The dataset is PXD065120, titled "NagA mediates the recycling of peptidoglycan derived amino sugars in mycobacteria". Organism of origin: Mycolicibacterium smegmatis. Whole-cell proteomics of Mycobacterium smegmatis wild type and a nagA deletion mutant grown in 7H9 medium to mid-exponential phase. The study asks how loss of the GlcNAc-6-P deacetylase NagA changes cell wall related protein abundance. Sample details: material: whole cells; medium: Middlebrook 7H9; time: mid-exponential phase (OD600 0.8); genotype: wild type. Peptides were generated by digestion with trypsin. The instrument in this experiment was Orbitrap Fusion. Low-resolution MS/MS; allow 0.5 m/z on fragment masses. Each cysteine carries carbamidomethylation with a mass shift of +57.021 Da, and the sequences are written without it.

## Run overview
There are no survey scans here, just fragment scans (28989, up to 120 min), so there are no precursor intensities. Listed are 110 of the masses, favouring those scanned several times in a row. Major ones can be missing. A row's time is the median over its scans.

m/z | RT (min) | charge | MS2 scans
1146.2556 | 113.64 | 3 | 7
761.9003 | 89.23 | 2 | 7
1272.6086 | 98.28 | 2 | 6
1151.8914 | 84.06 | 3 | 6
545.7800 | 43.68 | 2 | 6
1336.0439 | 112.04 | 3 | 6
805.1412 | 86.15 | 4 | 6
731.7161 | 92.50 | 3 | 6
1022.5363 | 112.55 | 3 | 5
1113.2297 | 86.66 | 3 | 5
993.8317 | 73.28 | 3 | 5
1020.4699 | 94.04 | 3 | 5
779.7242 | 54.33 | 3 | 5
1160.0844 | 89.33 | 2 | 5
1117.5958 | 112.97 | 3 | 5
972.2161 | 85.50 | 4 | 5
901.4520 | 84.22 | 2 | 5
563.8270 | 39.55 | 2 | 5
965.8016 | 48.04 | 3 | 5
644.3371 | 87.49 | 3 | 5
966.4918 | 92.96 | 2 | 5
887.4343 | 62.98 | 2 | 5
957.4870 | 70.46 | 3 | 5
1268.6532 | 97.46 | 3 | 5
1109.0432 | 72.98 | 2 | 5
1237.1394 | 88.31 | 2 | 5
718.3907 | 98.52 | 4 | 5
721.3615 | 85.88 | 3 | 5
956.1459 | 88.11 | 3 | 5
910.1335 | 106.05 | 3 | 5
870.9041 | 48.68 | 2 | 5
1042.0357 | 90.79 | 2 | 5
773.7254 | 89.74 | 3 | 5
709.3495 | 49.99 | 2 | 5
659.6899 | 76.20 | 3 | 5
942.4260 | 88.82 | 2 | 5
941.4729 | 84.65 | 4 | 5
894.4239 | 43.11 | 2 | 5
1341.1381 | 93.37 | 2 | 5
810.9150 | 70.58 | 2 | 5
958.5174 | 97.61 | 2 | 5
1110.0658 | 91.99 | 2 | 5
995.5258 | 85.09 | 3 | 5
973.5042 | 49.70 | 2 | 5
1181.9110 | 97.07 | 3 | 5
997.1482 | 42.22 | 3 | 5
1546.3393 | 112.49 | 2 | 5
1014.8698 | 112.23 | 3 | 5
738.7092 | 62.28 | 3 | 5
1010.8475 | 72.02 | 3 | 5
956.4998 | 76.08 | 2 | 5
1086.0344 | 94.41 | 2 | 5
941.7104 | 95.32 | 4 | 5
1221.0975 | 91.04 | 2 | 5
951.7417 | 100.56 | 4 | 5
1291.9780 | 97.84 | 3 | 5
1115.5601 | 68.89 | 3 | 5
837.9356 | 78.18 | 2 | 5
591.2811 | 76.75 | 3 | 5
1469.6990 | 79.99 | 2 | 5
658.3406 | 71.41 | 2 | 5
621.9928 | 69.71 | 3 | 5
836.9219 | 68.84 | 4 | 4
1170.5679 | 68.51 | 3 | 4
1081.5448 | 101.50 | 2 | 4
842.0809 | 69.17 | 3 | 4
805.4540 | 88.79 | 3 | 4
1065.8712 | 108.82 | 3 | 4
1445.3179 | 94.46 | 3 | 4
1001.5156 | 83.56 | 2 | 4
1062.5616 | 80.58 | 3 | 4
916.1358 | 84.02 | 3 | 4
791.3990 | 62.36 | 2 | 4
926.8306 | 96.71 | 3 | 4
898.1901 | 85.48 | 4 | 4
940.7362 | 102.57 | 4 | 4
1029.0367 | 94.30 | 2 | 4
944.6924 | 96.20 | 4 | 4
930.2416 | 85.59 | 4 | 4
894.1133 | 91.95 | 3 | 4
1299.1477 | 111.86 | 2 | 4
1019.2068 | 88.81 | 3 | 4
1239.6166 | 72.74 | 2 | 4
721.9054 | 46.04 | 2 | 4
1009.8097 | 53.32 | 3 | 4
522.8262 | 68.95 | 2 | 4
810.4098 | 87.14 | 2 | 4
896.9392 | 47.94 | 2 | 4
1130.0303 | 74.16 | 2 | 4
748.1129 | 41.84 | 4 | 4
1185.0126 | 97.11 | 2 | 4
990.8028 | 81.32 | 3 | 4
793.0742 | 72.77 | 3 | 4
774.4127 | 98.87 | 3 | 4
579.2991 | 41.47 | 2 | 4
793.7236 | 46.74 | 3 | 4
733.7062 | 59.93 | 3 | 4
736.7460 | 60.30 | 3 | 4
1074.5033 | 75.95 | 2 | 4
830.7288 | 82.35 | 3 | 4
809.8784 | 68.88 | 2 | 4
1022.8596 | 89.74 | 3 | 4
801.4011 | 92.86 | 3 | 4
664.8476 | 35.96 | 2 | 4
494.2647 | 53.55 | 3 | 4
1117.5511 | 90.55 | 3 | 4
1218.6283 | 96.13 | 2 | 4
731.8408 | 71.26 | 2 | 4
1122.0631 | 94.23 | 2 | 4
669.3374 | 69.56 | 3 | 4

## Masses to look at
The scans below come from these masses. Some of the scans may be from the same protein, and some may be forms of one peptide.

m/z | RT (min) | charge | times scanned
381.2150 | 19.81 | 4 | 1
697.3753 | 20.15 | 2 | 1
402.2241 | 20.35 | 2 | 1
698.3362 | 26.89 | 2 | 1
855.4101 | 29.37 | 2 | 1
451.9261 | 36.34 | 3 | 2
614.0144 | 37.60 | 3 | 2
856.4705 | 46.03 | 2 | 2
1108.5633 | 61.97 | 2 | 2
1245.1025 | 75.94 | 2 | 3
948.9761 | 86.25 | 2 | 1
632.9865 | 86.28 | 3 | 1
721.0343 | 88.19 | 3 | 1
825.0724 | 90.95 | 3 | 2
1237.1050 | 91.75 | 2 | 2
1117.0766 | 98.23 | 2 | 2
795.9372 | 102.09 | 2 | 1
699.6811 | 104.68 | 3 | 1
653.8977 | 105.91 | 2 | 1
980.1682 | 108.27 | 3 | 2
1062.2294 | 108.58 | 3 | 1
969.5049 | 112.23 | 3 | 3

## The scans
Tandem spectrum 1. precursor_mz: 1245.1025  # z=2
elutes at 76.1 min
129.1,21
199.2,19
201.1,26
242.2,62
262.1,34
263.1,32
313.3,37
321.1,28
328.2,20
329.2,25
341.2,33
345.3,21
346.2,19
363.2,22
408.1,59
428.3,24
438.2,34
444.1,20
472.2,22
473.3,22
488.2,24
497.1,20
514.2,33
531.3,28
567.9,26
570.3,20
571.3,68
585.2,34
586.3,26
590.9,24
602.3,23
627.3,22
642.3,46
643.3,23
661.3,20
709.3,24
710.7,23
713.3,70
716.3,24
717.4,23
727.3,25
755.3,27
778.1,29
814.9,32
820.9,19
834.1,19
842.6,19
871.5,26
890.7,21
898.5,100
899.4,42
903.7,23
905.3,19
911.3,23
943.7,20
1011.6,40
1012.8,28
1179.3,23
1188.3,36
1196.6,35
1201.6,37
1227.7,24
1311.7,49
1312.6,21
Annotation: 321.1 is y3, 408.1 is y4, 571.3 is y5, 642.3 is y6, 713.3 is y7, 898.5 is y9, 1011.6 is y10, 1196.6 is y12, 1311.7 is y13, 129.1 is b2, 242.2 is b3, 341.2 is b4, 602.3 is b6, 438.2 is b5-NH3, 585.2 is b6-NH3, 871.5 is b9-H2O, 643.3 is y6 M+1, 899.4 is y9 M+1, 1312.6 is y13 M+1
Candidate: GAIVNM[Oxidation]TSVAAFDGQIGQAAYSSSK - 0.99
Source protein: Short-chain dehydrogenase/reductase SDR (MSMEI_0209, I7F4Z3)

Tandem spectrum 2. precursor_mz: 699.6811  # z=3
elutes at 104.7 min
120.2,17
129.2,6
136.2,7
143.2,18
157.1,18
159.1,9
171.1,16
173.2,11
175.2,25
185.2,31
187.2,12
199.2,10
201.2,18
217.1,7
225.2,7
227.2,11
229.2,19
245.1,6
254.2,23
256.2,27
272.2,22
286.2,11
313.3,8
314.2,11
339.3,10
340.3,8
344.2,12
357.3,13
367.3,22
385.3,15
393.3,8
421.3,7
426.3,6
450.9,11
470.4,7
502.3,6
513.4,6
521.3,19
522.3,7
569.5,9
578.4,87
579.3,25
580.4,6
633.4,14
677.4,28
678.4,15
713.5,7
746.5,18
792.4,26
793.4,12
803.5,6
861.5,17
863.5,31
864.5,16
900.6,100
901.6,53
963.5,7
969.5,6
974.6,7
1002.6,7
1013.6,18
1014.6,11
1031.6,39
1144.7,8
Annotation: 175.2 is y1, 393.3 is y3, 521.3 is y5, 578.4 is y6, 677.4 is y7, 339.3 is y7^2, 792.4 is y8, 863.5 is y9, 963.5 is y19^2, 171.1 is b2, 272.2 is b6^2, 900.6 is b9, 450.9 is b9^2, 157.1 is y1-H2O, 229.2 is y2-NH3, 969.5 is b10-H2O, 143.2 is a2, 120.2 is immonium F, 522.3 is y5 M+1, 579.3 is y6 M+1, 678.4 is y7 M+1, 793.4 is y8 M+1, 864.5 is y9 M+1, 901.6 is b9 M+1
Candidate: GLVGSELDESFVADVGGAFAR as its M+1 isotope - 0.90
Source protein: Phosphomannomutase/phosphoglucomutase (MSMEG_1834, A0QTG6)

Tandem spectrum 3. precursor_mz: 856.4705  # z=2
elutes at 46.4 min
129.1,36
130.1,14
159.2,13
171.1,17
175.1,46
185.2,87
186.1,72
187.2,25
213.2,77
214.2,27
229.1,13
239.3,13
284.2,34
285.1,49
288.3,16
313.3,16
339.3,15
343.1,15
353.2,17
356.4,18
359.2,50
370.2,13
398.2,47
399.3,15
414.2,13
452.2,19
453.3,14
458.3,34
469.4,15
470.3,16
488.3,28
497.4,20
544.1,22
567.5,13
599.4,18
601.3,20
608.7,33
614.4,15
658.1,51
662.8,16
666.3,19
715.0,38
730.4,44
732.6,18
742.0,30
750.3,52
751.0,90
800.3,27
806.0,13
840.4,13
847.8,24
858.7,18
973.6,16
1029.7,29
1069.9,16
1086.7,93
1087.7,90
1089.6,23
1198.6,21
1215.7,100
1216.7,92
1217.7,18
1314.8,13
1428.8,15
Annotation: 175.1 is y1, 288.3 is y2, 359.2 is y3, 488.3 is y4, 601.3 is y5, 730.4 is y6, 1029.7 is y9, 1086.7 is y10, 544.1 is y10^2, 1215.7 is y11, 608.7 is y11^2, 1314.8 is y12, 658.1 is y12^2, 1428.8 is y13, 715.0 is y13^2, 750.3 is y14^2, 213.2 is b2, 284.2 is b3, 398.2 is b4, 497.4 is b5, 470.3 is y4-H2O, 840.4 is y7-H2O, 1198.6 is y11-NH3, 599.4 is y11-H2O^2, 666.3 is b7-NH3, 185.2 is a2, 370.2 is a4, 469.4 is a5, 847.8 is precursor-H2O^2, 399.3 is b4 M+1, 1216.7 is y11 M+1
Candidate: LVANVEGGNKELEALR - 0.99
Source protein: Ketol-acid reductoisomerase (NADP(+)) (ilvC, A0QUX8)

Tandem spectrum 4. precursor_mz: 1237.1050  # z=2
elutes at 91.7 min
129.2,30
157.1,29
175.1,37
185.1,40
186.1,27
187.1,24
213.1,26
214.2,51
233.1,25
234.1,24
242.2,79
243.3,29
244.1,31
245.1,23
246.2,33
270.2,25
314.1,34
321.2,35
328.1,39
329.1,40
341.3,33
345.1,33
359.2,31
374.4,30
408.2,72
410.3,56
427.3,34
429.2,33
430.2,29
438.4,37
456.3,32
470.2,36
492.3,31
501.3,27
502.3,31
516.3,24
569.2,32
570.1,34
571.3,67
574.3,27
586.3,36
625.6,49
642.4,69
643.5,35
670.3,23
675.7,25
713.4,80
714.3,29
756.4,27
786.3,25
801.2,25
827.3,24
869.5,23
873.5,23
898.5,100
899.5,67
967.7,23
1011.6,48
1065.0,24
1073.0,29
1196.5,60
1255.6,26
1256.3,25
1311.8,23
Against scan 1, this peptide measures about 15.99 Da lighter. Recurring here: scan 1's y4, y5, y6, y7, y9, y10, y12 and y13. Moved by the same mass: scan 1's b6 to 586.3.
Annotation: 321.2 is y3, 408.2 is y4, 571.3 is y5, 642.4 is y6, 713.4 is y7, 898.5 is y9, 1011.6 is y10, 1196.5 is y12, 1311.8 is y13, 801.2 is y16^2, 129.2 is b2, 242.2 is b3, 341.3 is b4, 586.3 is b6, 873.5 is b9, 670.3 is b7-NH3, 756.4 is b8-H2O, 214.2 is a3, 427.3 is a5, 643.5 is y6 M+1, 714.3 is y7 M+1, 899.5 is y9 M+1
Candidate: GAIVNMTSVAAFDGQIGQAAYSSSK - 0.99
Source protein: Short-chain dehydrogenase/reductase SDR (MSMEI_0209, I7F4Z3)

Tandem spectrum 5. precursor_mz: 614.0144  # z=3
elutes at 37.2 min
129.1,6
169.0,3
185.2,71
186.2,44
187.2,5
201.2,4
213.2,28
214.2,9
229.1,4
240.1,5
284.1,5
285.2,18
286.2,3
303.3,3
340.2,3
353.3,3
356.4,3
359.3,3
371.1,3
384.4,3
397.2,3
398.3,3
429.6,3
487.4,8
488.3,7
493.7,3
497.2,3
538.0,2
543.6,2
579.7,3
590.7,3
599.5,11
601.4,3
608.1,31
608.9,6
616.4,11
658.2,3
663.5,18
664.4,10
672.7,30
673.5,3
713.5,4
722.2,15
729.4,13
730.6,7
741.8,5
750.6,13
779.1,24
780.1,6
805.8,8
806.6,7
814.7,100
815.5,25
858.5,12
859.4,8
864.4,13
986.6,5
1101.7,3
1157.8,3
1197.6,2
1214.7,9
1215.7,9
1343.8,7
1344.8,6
Compared with scan 3, this peptide measures about 128.09 Da heavier. The peaks in common include scan 3's b2, b3 and b5. Shifted by that mass: scan 3's y1 to 303.3 (y2 here), y3 to 487.4 (y4 here), y4 to 616.4 (y5 here), y5 to 729.4 (y6 here), y6 to 858.5 (y7 here).
Annotation: 303.3 is y2, 487.4 is y4, 616.4 is y5, 729.4 is y6, 858.5 is y7, 986.6 is y8, 493.7 is y8^2, 1157.8 is y10, 1214.7 is y11, 1343.8 is y12, 672.7 is y12^2, 722.2 is y13^2, 779.1 is y14^2, 814.7 is y15^2, 864.4 is y16^2, 213.2 is b2, 284.1 is b3, 497.2 is b5, 129.1 is y1-H2O, 285.2 is y2-H2O, 1197.6 is y11-NH3, 663.5 is y12-H2O^2, 185.2 is a2, 859.4 is y7 M+1, 1344.8 is y12 M+1
Candidate: LVANVEGGNKELEALRK - 0.99
Source protein: Ketol-acid reductoisomerase (NADP(+)) (ilvC, A0QUX8)

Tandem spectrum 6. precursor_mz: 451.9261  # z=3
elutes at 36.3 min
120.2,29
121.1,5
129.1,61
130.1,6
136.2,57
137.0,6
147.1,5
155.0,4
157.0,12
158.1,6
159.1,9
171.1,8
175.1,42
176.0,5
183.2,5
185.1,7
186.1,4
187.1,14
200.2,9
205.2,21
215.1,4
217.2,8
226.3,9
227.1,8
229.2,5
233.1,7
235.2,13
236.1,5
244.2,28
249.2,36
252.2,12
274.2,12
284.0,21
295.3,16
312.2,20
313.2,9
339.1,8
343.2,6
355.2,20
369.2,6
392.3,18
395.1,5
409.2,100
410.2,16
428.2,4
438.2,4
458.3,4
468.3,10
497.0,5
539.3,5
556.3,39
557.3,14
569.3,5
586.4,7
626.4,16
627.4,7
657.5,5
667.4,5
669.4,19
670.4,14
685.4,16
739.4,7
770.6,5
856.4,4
Annotation: 175.1 is y1, 312.2 is y2, 409.2 is y3, 205.2 is y3^2, 556.3 is y4, 669.4 is y5, 200.2 is b2, 586.4 is b6, 685.4 is b7, 343.2 is b7^2, 392.3 is y3-NH3, 539.3 is y4-NH3, 183.2 is b2-NH3, 667.4 is b7-H2O, 295.3 is b3-H2O or y2-NH3, 120.2 is immonium F, 410.2 is y3 M+1, 557.3 is y4 M+1
Candidate: AKLGESVLFPHR - 0.98
Source protein: Short-chain dehydrogenase/reductase SDR (MSMEI_0209, I7F4Z3)

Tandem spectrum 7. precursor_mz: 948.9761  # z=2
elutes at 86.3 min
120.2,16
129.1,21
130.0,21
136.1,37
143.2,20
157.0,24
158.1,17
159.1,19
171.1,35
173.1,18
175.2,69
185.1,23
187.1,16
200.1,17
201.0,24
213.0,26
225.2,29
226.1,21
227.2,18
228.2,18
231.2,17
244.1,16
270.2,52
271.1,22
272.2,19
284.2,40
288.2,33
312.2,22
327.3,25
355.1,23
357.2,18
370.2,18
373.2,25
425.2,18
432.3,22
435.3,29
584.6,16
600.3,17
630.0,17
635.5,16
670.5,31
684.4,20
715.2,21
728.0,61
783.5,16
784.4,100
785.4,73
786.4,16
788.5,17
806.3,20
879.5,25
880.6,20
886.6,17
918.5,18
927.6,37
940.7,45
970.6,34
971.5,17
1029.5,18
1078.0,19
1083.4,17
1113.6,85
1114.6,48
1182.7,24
Annotation: 175.2 is y1, 288.2 is y2, 435.3 is y3, 784.4 is y6, 970.6 is y8, 1182.7 is y10, 228.2 is b3, 600.3 is b6, 927.6 is b9, 1113.6 is b11, 270.2 is y2-H2O, 200.1 is a3, 120.2 is immonium F, 136.1 is immonium Y, 971.5 is y8 M+1, 1114.6 is b11 M+1
Candidate: GGITDRDVLADYGEFLR - 0.99
Source protein: Phosphomannomutase/phosphoglucomutase (MSMEG_1834, A0QTG6)

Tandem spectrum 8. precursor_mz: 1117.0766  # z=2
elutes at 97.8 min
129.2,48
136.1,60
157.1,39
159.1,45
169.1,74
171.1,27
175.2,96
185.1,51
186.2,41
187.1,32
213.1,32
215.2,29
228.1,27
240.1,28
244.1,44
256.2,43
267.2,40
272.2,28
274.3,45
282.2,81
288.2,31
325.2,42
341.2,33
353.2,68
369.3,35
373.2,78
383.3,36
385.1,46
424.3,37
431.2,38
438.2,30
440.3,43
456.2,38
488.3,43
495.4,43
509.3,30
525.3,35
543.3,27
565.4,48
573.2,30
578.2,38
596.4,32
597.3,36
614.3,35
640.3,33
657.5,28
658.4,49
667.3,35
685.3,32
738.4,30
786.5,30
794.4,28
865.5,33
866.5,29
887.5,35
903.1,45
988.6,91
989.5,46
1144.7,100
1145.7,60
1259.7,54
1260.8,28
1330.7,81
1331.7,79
Annotation: 175.2 is y1, 274.3 is y2, 373.2 is y3, 488.3 is y4, 658.4 is y6, 786.5 is y7, 887.5 is y8, 988.6 is y9, 1144.7 is y11, 1259.7 is y12, 1330.7 is y13, 543.3 is b6, 614.3 is b7, 685.3 is b8, 244.1 is b3-H2O, 341.2 is b4-H2O, 525.3 is b6-H2O, 596.4 is b7-H2O, 738.4 is b9-H2O, 657.5 is a8, 157.1 is b2-H2O or y1-H2O, 989.5 is y9 M+1, 1145.7 is y11 M+1, 1260.8 is y12 M+1, 1331.7 is y13 M+1
Candidate: SSSPALAAAFADGVTTQGLDVVR - 0.99
Source protein: Phosphomannomutase/phosphoglucomutase (MSMEG_1834, A0QTG6)

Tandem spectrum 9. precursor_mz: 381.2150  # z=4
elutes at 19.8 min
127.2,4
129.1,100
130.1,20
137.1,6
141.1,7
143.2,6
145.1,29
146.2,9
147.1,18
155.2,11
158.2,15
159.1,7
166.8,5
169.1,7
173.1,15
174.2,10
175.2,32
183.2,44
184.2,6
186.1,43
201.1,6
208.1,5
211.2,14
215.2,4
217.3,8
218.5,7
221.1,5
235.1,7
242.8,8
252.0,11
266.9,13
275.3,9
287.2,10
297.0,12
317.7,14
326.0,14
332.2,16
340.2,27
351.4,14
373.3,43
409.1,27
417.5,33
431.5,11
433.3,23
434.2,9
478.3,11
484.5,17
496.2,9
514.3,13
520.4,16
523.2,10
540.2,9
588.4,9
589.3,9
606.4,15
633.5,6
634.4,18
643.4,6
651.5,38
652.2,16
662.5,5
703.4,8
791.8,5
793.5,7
Annotation: 147.1 is y1, 275.3 is y2, 332.2 is y3, 166.8 is y3^2, 433.3 is y4, 217.3 is y4^2, 266.9 is y5^2, 651.5 is b6, 431.5 is b8^2, 129.1 is y1-H2O, 643.4 is y6-H2O, 183.2 is b2-NH3, 633.5 is b6-H2O, 634.4 is b6-NH3, 514.3 is b5 or y5-H2O, 434.2 is y4 M+1
Candidate: KANAEHPIEVTGKK - 0.99
Source protein: Ketol-acid reductoisomerase (NADP(+)) (ilvC, A0QUX8)

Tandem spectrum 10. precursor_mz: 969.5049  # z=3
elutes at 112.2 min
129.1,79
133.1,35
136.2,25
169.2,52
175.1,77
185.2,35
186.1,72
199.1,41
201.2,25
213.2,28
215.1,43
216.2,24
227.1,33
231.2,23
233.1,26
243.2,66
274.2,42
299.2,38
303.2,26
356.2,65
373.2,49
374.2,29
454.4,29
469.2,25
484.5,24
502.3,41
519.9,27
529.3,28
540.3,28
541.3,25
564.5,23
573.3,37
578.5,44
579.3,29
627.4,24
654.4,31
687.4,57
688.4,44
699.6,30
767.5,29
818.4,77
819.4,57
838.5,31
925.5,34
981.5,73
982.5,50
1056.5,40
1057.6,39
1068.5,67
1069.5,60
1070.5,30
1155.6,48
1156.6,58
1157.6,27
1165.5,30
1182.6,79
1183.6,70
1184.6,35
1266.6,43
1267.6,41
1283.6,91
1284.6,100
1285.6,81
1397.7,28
Annotation: 175.1 is y1, 274.2 is y2, 373.2 is y3, 502.3 is y4, 573.3 is y5, 687.4 is y6, 818.4 is y7, 981.5 is y8, 1068.5 is y9, 1182.6 is y10, 1283.6 is y11, 299.2 is b3, 654.4 is b6, 767.5 is b7, 838.5 is b8, 925.5 is b9, 1056.5 is b10, 1155.6 is b11, 578.5 is b11^2, 699.6 is b13^2, 454.4 is b9-H2O^2, 519.9 is b10-H2O^2, 1397.7 is b13 or y25^2, 136.2 is immonium Y, 982.5 is y8 M+1, 1183.6 is y10 M+1
Candidate: LGKPEELASMVIELITNSYMNAEVVR - 0.99
Source protein: Short-chain dehydrogenase/reductase SDR (MSMEI_0209, I7F4Z3)

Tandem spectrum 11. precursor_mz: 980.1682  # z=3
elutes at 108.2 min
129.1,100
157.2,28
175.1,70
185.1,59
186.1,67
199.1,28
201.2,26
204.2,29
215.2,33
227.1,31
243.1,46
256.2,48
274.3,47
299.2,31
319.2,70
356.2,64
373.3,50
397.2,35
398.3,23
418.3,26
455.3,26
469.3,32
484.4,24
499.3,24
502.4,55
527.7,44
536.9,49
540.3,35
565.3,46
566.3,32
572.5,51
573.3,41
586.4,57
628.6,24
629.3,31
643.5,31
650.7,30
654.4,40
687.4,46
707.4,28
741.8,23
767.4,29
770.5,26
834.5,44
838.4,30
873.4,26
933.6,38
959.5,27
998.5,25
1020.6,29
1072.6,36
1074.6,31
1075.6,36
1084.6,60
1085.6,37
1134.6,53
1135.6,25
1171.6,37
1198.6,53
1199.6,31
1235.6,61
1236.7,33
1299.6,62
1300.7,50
Compared with scan 10, the neutral mass is about 31.99 Da heavier. The peaks in common include scan 10's b7, b8, y1, y2, y3, y4, y5 and y6.
Annotation: 175.1 is y1, 274.3 is y2, 373.3 is y3, 502.4 is y4, 573.3 is y5, 687.4 is y6, 834.5 is y7, 499.3 is y8^2, 1084.6 is y9, 1198.6 is y10, 1299.6 is y11, 299.2 is b3, 199.1 is b4^2, 654.4 is b6, 767.4 is b7, 838.4 is b8, 1072.6 is b10, 536.9 is b10^2, 1171.6 is b11, 586.4 is b11^2, 707.4 is b13^2, 157.2 is y1-H2O, 256.2 is y2-H2O, 484.4 is y4-H2O, 998.5 is y17-H2O^2, 1085.6 is y9 M+1, 1199.6 is y10 M+1, 1300.7 is y11 M+1
Candidate: LGKPEELASM[Oxidation]VIELITNSYM[Oxidation]NAEVVR - 0.99
Source protein: Short-chain dehydrogenase/reductase SDR (MSMEI_0209, I7F4Z3)

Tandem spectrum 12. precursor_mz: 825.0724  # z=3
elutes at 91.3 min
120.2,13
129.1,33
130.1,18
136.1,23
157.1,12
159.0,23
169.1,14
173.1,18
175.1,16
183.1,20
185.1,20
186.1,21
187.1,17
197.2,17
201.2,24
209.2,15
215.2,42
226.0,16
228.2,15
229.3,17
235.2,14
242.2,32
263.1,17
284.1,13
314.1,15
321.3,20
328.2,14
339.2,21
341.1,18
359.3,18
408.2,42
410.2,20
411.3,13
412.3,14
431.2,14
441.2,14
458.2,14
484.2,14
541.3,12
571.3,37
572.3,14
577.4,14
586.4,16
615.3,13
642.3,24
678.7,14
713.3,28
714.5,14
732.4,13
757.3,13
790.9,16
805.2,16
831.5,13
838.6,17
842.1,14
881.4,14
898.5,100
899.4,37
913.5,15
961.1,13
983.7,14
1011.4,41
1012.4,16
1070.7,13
The same neutral mass as scan 4, in a different charge state and at about the same time. Shared peaks include that scan's b6, y3, y4, y5, y6, y7, y9 and y10.
Annotation: 321.3 is y3, 408.2 is y4, 571.3 is y5, 642.3 is y6, 713.3 is y7, 898.5 is y9, 1011.4 is y10, 129.1 is b2, 242.2 is b3, 586.4 is b6, 757.3 is b8-NH3, 881.4 is y9-NH3 or b18^2, 120.2 is immonium F, 136.1 is immonium Y, 572.3 is y5 M+1, 899.4 is y9 M+1, 1012.4 is y10 M+1
Candidate: GAIVNMTSVAAFDGQIGQAAYSSSK - 0.90
Source protein: Short-chain dehydrogenase/reductase SDR (MSMEI_0209, I7F4Z3)

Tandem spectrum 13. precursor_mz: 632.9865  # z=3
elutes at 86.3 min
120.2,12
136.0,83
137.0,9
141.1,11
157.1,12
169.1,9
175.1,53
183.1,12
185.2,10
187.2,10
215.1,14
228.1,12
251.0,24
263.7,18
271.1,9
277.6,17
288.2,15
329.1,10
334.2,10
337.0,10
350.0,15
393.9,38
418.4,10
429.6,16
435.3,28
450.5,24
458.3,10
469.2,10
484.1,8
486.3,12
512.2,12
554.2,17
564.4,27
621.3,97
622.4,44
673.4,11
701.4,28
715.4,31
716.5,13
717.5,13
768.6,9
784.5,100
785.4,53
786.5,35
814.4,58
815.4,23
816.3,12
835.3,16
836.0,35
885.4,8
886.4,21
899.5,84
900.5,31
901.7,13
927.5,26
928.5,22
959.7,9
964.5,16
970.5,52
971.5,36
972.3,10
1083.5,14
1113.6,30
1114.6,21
Same neutral mass as scan 7, in a different charge state and at about the same time. Shared peaks include scan 7's b3, b9, b11, y1, y2, y3, y6 and y8.
Annotation: 175.1 is y1, 288.2 is y2, 435.3 is y3, 564.4 is y4, 621.3 is y5, 784.5 is y6, 899.5 is y7, 450.5 is y7^2, 970.5 is y8, 1083.5 is y9, 228.1 is b3, 329.1 is b4, 715.4 is b7, 814.4 is b8, 927.5 is b9, 1113.6 is b11, 157.1 is y1-H2O, 120.2 is immonium F, 136.0 is immonium Y, 622.4 is y5 M+1, 716.5 is b7 M+1, 785.4 is y6 M+1, 815.4 is b8 M+1, 900.5 is y7 M+1, 971.5 is y8 M+1, 1114.6 is b11 M+1
Candidate: GGITDRDVLADYGEFLR - 0.99
Source protein: Phosphomannomutase/phosphoglucomutase (MSMEG_1834, A0QTG6)

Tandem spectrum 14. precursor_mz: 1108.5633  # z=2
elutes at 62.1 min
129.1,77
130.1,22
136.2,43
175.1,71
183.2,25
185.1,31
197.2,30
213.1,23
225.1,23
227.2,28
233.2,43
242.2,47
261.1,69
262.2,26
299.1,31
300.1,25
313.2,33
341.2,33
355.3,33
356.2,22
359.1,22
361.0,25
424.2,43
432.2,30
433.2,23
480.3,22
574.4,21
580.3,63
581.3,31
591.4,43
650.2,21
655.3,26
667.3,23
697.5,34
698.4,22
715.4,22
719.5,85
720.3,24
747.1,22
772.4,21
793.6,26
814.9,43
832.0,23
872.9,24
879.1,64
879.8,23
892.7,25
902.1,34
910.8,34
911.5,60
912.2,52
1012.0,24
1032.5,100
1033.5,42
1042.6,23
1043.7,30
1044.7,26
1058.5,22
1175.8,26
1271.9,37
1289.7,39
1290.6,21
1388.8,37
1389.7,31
Annotation: 175.1 is y1, 591.4 is y5, 719.5 is y6, 1032.5 is y9, 1289.7 is y11, 1388.8 is y12, 902.1 is y16^2, 242.2 is b2, 313.2 is b3, 715.4 is b7, 574.4 is y5-NH3, 225.1 is b2-NH3, 136.2 is immonium Y, 720.3 is y6 M+1, 1033.5 is y9 M+1, 1290.6 is y11 M+1, 1389.7 is y12 M+1
Candidate: LQATTAEIVQEPTDQPYGVR - 0.99
Source protein: Lyase (MSMEG_0212, A0QNY9)

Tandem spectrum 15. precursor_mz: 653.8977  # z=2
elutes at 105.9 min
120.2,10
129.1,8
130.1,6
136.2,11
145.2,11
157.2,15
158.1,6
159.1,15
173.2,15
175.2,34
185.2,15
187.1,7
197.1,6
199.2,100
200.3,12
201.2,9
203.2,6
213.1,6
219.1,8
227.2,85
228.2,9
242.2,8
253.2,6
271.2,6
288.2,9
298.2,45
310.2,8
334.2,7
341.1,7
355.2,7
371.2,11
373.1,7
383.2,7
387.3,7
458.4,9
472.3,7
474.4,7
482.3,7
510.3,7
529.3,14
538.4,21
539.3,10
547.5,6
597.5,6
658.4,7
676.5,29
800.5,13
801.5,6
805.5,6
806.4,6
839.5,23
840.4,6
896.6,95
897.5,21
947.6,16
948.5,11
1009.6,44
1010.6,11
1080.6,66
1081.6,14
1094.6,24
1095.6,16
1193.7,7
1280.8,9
Annotation: 175.2 is y1, 288.2 is y2, 387.3 is y3, 458.4 is y4, 529.3 is y5, 676.5 is y6, 839.5 is y7, 896.6 is y8, 1009.6 is y9, 1080.6 is y10, 1193.7 is y11, 597.5 is y11^2, 227.2 is b2, 298.2 is b3, 157.2 is y1-H2O, 271.2 is y2-NH3, 658.4 is y6-H2O, 199.2 is a2, 383.2 is a4, 120.2 is immonium F, 136.2 is immonium Y, 840.4 is y7 M+1, 897.5 is y8 M+1, 1010.6 is y9 M+1, 1081.6 is y10 M+1
Candidate: LLALGYFAAVLR - 0.99
Source protein: Transcriptional regulator, TetR family (MSMEI_4044, I7G4G5)

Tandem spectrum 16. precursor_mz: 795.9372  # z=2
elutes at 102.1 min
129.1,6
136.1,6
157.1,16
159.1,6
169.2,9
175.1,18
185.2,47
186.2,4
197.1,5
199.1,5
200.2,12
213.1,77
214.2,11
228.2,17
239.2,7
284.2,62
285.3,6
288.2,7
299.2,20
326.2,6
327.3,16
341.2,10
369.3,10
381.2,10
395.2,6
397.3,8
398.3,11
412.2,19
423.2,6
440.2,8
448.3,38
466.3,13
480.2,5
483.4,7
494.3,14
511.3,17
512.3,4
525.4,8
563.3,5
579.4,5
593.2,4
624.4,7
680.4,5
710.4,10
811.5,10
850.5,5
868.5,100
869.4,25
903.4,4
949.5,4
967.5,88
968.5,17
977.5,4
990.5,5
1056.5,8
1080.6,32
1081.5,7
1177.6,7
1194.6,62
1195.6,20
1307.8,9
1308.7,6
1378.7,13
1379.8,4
Annotation: 175.1 is y1, 288.2 is y2, 448.3 is y3, 563.3 is y4, 710.4 is y5, 811.5 is y6, 868.5 is y7, 967.5 is y8, 1080.6 is y9, 1194.6 is y10, 1307.8 is y11, 1378.7 is y12, 213.1 is b2, 284.2 is b3, 397.3 is b4, 511.3 is b5, 624.4 is b6, 157.1 is y1-H2O, 850.5 is y7-H2O, 949.5 is y8-H2O, 1177.6 is y10-NH3, 494.3 is b5-NH3, 185.2 is a2, 369.3 is a4, 483.4 is a5, 512.3 is b5 M+1, 869.4 is y7 M+1, 968.5 is y8 M+1, 1081.5 is y9 M+1, 1195.6 is y10 M+1, 1308.7 is y11 M+1, 1379.8 is y12 M+1
Candidate: VLAINLVGTFDCIR - 0.99
Source protein: Short-chain dehydrogenase/reductase SDR (MSMEI_0209, I7F4Z3)

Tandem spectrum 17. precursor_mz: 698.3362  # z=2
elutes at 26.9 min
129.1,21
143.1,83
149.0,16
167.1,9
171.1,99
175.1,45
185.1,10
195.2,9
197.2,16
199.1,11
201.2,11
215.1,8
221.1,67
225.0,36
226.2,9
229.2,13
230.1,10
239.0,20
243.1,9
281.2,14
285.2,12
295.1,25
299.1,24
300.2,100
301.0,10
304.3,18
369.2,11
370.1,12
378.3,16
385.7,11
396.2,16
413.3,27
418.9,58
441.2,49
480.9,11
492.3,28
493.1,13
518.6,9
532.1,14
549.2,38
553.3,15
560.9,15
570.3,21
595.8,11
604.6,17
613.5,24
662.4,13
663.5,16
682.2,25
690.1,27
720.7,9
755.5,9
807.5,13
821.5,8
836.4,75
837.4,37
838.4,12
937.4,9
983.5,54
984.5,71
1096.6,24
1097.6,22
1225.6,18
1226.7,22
Annotation: 175.1 is y1, 304.3 is y2, 441.2 is y3, 570.3 is y4, 836.4 is y6, 418.9 is y6^2, 983.5 is y7, 492.3 is y7^2, 1096.6 is y8, 549.2 is y8^2, 1225.6 is y9, 613.5 is y9^2, 171.1 is b2, 300.2 is b3, 413.3 is b4, 937.4 is b8-H2O, 143.1 is a2, 837.4 is y6 M+1
Candidate: AVELFHEEHER - 0.99
Source protein: 5-oxoprolinase (ATP-hydrolyzing) (MSMEI_3879, I7G417)

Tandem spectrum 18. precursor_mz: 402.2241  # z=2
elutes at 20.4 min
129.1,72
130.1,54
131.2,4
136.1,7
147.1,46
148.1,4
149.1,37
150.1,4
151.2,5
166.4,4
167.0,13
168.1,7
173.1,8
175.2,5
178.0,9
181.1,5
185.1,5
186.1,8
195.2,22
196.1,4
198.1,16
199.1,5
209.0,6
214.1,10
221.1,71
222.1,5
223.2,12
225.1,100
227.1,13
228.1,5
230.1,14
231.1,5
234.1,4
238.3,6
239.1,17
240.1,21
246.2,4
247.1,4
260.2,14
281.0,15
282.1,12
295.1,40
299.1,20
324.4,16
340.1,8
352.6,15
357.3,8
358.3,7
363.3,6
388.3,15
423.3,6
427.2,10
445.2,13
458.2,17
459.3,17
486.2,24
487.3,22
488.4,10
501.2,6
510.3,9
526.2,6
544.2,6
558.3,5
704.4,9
Annotation: 147.1 is y1, 260.2 is y2, 423.3 is y3, 510.3 is y4, 324.4 is y5^2, 704.4 is y6, 544.2 is b5, 526.2 is b5-H2O, 129.1 is a2, 136.1 is immonium Y
Candidate: VGHSYIK - 0.99
Source protein: Phosphomannomutase/phosphoglucomutase (MSMEG_1834, A0QTG6)

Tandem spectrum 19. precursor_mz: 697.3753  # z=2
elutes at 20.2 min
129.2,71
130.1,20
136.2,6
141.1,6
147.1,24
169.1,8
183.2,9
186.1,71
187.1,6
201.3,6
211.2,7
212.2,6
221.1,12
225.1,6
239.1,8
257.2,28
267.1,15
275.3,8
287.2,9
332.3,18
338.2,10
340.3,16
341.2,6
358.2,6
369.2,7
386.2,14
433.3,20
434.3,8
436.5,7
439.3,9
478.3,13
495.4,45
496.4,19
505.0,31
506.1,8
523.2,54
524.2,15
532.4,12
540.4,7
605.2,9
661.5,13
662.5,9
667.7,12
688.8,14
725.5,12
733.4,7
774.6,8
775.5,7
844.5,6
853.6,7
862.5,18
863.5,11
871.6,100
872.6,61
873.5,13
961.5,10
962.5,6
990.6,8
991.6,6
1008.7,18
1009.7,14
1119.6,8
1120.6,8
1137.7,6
Relative to scan 9, this peptide measures about 128.09 Da lighter. Shared peaks include that scan's y1, y2, y3 and y4. Moved by the same mass: that scan's b6 to 523.2 (b5 here).
Annotation: 147.1 is y1, 275.3 is y2, 332.3 is y3, 433.3 is y4, 532.4 is y5, 661.5 is y6, 774.6 is y7, 871.6 is y8, 436.5 is y8^2, 1008.7 is y9, 505.0 is y9^2, 1137.7 is y10, 605.2 is y11^2, 186.1 is b2, 257.2 is b3, 386.2 is b4, 523.2 is b5, 733.4 is b7, 862.5 is b8, 961.5 is b9, 1119.6 is b11, 129.2 is y1-H2O, 853.6 is y8-H2O, 990.6 is y9-H2O, 1120.6 is y10-NH3, 169.1 is b2-NH3, 239.1 is b3-H2O, 369.2 is b4-NH3, 844.5 is b8-H2O, 358.2 is a4, 434.3 is y4 M+1, 524.2 is b5 M+1, 863.5 is b8 M+1, 872.6 is y8 M+1, 962.5 is b9 M+1, 1009.7 is y9 M+1
Candidate: ANAEHPIEVTGKK - 0.99
Source protein: Ketol-acid reductoisomerase (NADP(+)) (ilvC, A0QUX8)

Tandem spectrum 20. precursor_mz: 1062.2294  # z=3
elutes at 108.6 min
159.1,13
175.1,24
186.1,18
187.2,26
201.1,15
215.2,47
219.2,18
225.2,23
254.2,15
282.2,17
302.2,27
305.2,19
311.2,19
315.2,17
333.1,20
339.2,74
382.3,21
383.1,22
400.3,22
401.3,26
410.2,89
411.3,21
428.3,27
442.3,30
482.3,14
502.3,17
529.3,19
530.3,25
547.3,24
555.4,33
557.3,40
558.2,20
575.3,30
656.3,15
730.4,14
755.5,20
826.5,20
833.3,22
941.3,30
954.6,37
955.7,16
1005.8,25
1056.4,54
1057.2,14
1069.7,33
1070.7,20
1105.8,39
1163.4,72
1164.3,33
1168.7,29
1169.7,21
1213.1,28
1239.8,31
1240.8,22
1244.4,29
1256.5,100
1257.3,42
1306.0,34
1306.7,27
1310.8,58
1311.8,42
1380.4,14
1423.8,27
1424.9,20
Annotation: 175.1 is y1, 442.3 is y4, 555.4 is y5, 755.5 is y7, 826.5 is y8, 954.6 is y9, 1069.7 is y10, 1168.7 is y11, 1239.8 is y12, 1310.8 is y13, 1423.8 is y14, 833.3 is y16^2, 941.3 is y18^2, 1005.8 is y19^2, 1105.8 is y21^2, 1163.4 is y22^2, 1213.1 is y23^2, 1256.5 is y24^2, 1306.0 is y25^2, 428.3 is b5, 575.3 is b6, 225.2 is b2-H2O, 282.2 is b3-H2O, 339.2 is b4-H2O, 410.2 is b5-H2O, 557.3 is b6-H2O, 215.2 is a2, 400.3 is a5, 547.3 is a6, 656.3 is b7-H2O or y13^2, 411.3 is b5-H2O M+1, 955.7 is y9 M+1, 1070.7 is y10 M+1, 1169.7 is y11 M+1, 1240.8 is y12 M+1, 1311.8 is y13 M+1, 1424.9 is y14 M+1
Candidate: ELGGAFVSVDVTETDQIIAAVDKAAELGPLR - 0.99
Source protein: Short-chain dehydrogenase/reductase SDR (MSMEI_0209, I7F4Z3)

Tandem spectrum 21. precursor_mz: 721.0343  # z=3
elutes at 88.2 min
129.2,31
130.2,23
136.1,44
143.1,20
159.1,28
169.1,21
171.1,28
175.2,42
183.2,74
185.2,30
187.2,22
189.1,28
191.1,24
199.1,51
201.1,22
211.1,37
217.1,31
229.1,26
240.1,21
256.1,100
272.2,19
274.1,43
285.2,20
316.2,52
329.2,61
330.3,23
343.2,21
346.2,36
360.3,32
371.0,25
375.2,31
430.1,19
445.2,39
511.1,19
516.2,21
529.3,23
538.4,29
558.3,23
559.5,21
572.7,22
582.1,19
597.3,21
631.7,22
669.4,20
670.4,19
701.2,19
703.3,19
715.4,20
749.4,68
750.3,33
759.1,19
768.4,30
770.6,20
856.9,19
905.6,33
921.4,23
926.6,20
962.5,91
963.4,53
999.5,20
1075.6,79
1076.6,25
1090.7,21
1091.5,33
Annotation: 175.2 is y1, 272.2 is y2, 329.2 is y3, 749.4 is y7, 375.2 is y7^2, 905.6 is y9, 962.5 is y10, 1075.6 is y11, 538.4 is y11^2, 217.1 is b2, 274.1 is b3, 529.3 is b6, 199.1 is b2-H2O, 189.1 is a2, 715.4 is precursor-H2O^3, 750.3 is y7 M+1, 963.4 is y10 M+1, 1076.6 is y11 M+1
Candidate: DTGLAAISEEVIGGVPAHDGPR - 0.90
Source protein: Phosphomannomutase/phosphoglucomutase (MSMEG_1834, A0QTG6)

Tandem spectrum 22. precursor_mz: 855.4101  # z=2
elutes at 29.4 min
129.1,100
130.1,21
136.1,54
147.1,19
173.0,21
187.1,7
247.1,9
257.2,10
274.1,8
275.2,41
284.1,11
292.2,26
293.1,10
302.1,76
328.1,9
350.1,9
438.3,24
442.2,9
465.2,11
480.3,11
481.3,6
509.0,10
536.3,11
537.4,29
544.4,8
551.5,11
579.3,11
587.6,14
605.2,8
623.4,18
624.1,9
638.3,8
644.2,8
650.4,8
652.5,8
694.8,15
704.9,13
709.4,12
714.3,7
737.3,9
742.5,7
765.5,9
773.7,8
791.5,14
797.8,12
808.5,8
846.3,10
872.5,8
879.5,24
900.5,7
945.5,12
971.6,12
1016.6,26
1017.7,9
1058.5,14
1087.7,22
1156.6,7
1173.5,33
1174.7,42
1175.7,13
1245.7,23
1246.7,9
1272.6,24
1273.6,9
Annotation: 147.1 is y1, 275.2 is y2, 438.3 is y3, 537.4 is y4, 652.5 is y5, 765.5 is y6, 879.5 is y7, 1016.6 is y8, 509.0 is y8^2, 1087.7 is y9, 544.4 is y9^2, 1174.7 is y10, 1245.7 is y11, 704.9 is y12^2, 173.0 is b2, 302.1 is b3, 465.2 is b4, 536.3 is b5, 945.5 is b9, 1058.5 is b10, 1173.5 is b11, 1272.6 is b12, 129.1 is y1-H2O, 257.2 is y2-H2O, 1156.6 is y10-H2O, 284.1 is b3-H2O, 605.2 is b6-H2O, 274.1 is a3, 623.4 is y11^2 or b6, 846.3 is precursor-H2O^2, 136.1 is immonium Y, 1017.7 is y8 M+1, 1175.7 is y10 M+1, 1246.7 is y11 M+1, 1273.6 is b12 M+1
Candidate: DGEYASAHNLDVYKK - 0.99
Source protein: Short-chain dehydrogenase/reductase SDR (MSMEI_0209, I7F4Z3)

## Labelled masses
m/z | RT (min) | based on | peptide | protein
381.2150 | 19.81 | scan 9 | KANAEHPIEVTGKK | ilvC
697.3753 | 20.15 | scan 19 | ANAEHPIEVTGKK | ilvC
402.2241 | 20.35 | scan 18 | VGHSYIK | Phosphomannomutase/phosphoglucomutase (A0QTG6)
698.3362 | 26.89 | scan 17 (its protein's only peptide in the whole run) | AVELFHEEHER | 5-oxoprolinase (ATP-hydrolyzing) (I7G417) (rests on one peptide)
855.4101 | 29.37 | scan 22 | DGEYASAHNLDVYKK | Short-chain dehydrogenase/reductase SDR (I7F4Z3)
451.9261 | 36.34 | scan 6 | AKLGESVLFPHR | Short-chain dehydrogenase/reductase SDR (I7F4Z3)
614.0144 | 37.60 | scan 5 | LVANVEGGNKELEALRK | ilvC
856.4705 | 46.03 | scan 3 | LVANVEGGNKELEALR | ilvC
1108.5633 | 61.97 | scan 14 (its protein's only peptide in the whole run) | LQATTAEIVQEPTDQPYGVR | Lyase (A0QNY9) (rests on one peptide)
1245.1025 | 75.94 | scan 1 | GAIVNM[Oxidation]TSVAAFDGQIGQAAYSSSK | Short-chain dehydrogenase/reductase SDR (I7F4Z3)
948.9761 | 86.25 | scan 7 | GGITDRDVLADYGEFLR | Phosphomannomutase/phosphoglucomutase (A0QTG6)
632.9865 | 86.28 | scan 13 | GGITDRDVLADYGEFLR | Phosphomannomutase/phosphoglucomutase (A0QTG6)
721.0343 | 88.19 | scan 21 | DTGLAAISEEVIGGVPAHDGPR | Phosphomannomutase/phosphoglucomutase (A0QTG6)
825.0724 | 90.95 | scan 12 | GAIVNMTSVAAFDGQIGQAAYSSSK | Short-chain dehydrogenase/reductase SDR (I7F4Z3)
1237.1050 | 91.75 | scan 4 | GAIVNMTSVAAFDGQIGQAAYSSSK | Short-chain dehydrogenase/reductase SDR (I7F4Z3)
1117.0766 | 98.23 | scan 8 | SSSPALAAAFADGVTTQGLDVVR | Phosphomannomutase/phosphoglucomutase (A0QTG6)
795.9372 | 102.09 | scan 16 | VLAINLVGTFDCIR | Short-chain dehydrogenase/reductase SDR (I7F4Z3)
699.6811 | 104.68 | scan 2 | GLVGSELDESFVADVGGAFAR as its M+1 isotope | Phosphomannomutase/phosphoglucomutase (A0QTG6)
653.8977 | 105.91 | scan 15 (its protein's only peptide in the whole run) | LLALGYFAAVLR | Transcriptional regulator, TetR family (I7G4G5) (rests on one peptide)
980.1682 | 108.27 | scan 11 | LGKPEELASM[Oxidation]VIELITNSYM[Oxidation]NAEVVR | Short-chain dehydrogenase/reductase SDR (I7F4Z3)
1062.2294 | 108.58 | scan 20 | ELGGAFVSVDVTETDQIIAAVDKAAELGPLR | Short-chain dehydrogenase/reductase SDR (I7F4Z3)
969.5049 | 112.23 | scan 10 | LGKPEELASMVIELITNSYMNAEVVR | Short-chain dehydrogenase/reductase SDR (I7F4Z3)

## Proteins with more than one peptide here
- Scans 1, 4, 6, 10, 11, 12, 16, 20 and 22: 6 peptides of Short-chain dehydrogenase/reductase SDR (MSMEI_0209, I7F4Z3). These scans cover residues 48-78, 96-124, 142-166 and 211-248 of its 258 residues.
- Scans 2, 7, 8, 13, 18 and 21: 5 peptides of Phosphomannomutase/phosphoglucomutase (MSMEG_1834, A0QTG6). These scans cover residues 19-39, 57-79, 127-165 and 310-316 of its 472 residues.
- Scans 3, 5, 9 and 19: 4 peptides of Ketol-acid reductoisomerase (NADP(+)) (ilvC, A0QUX8). These scans cover residues 292-321 of its 337 residues.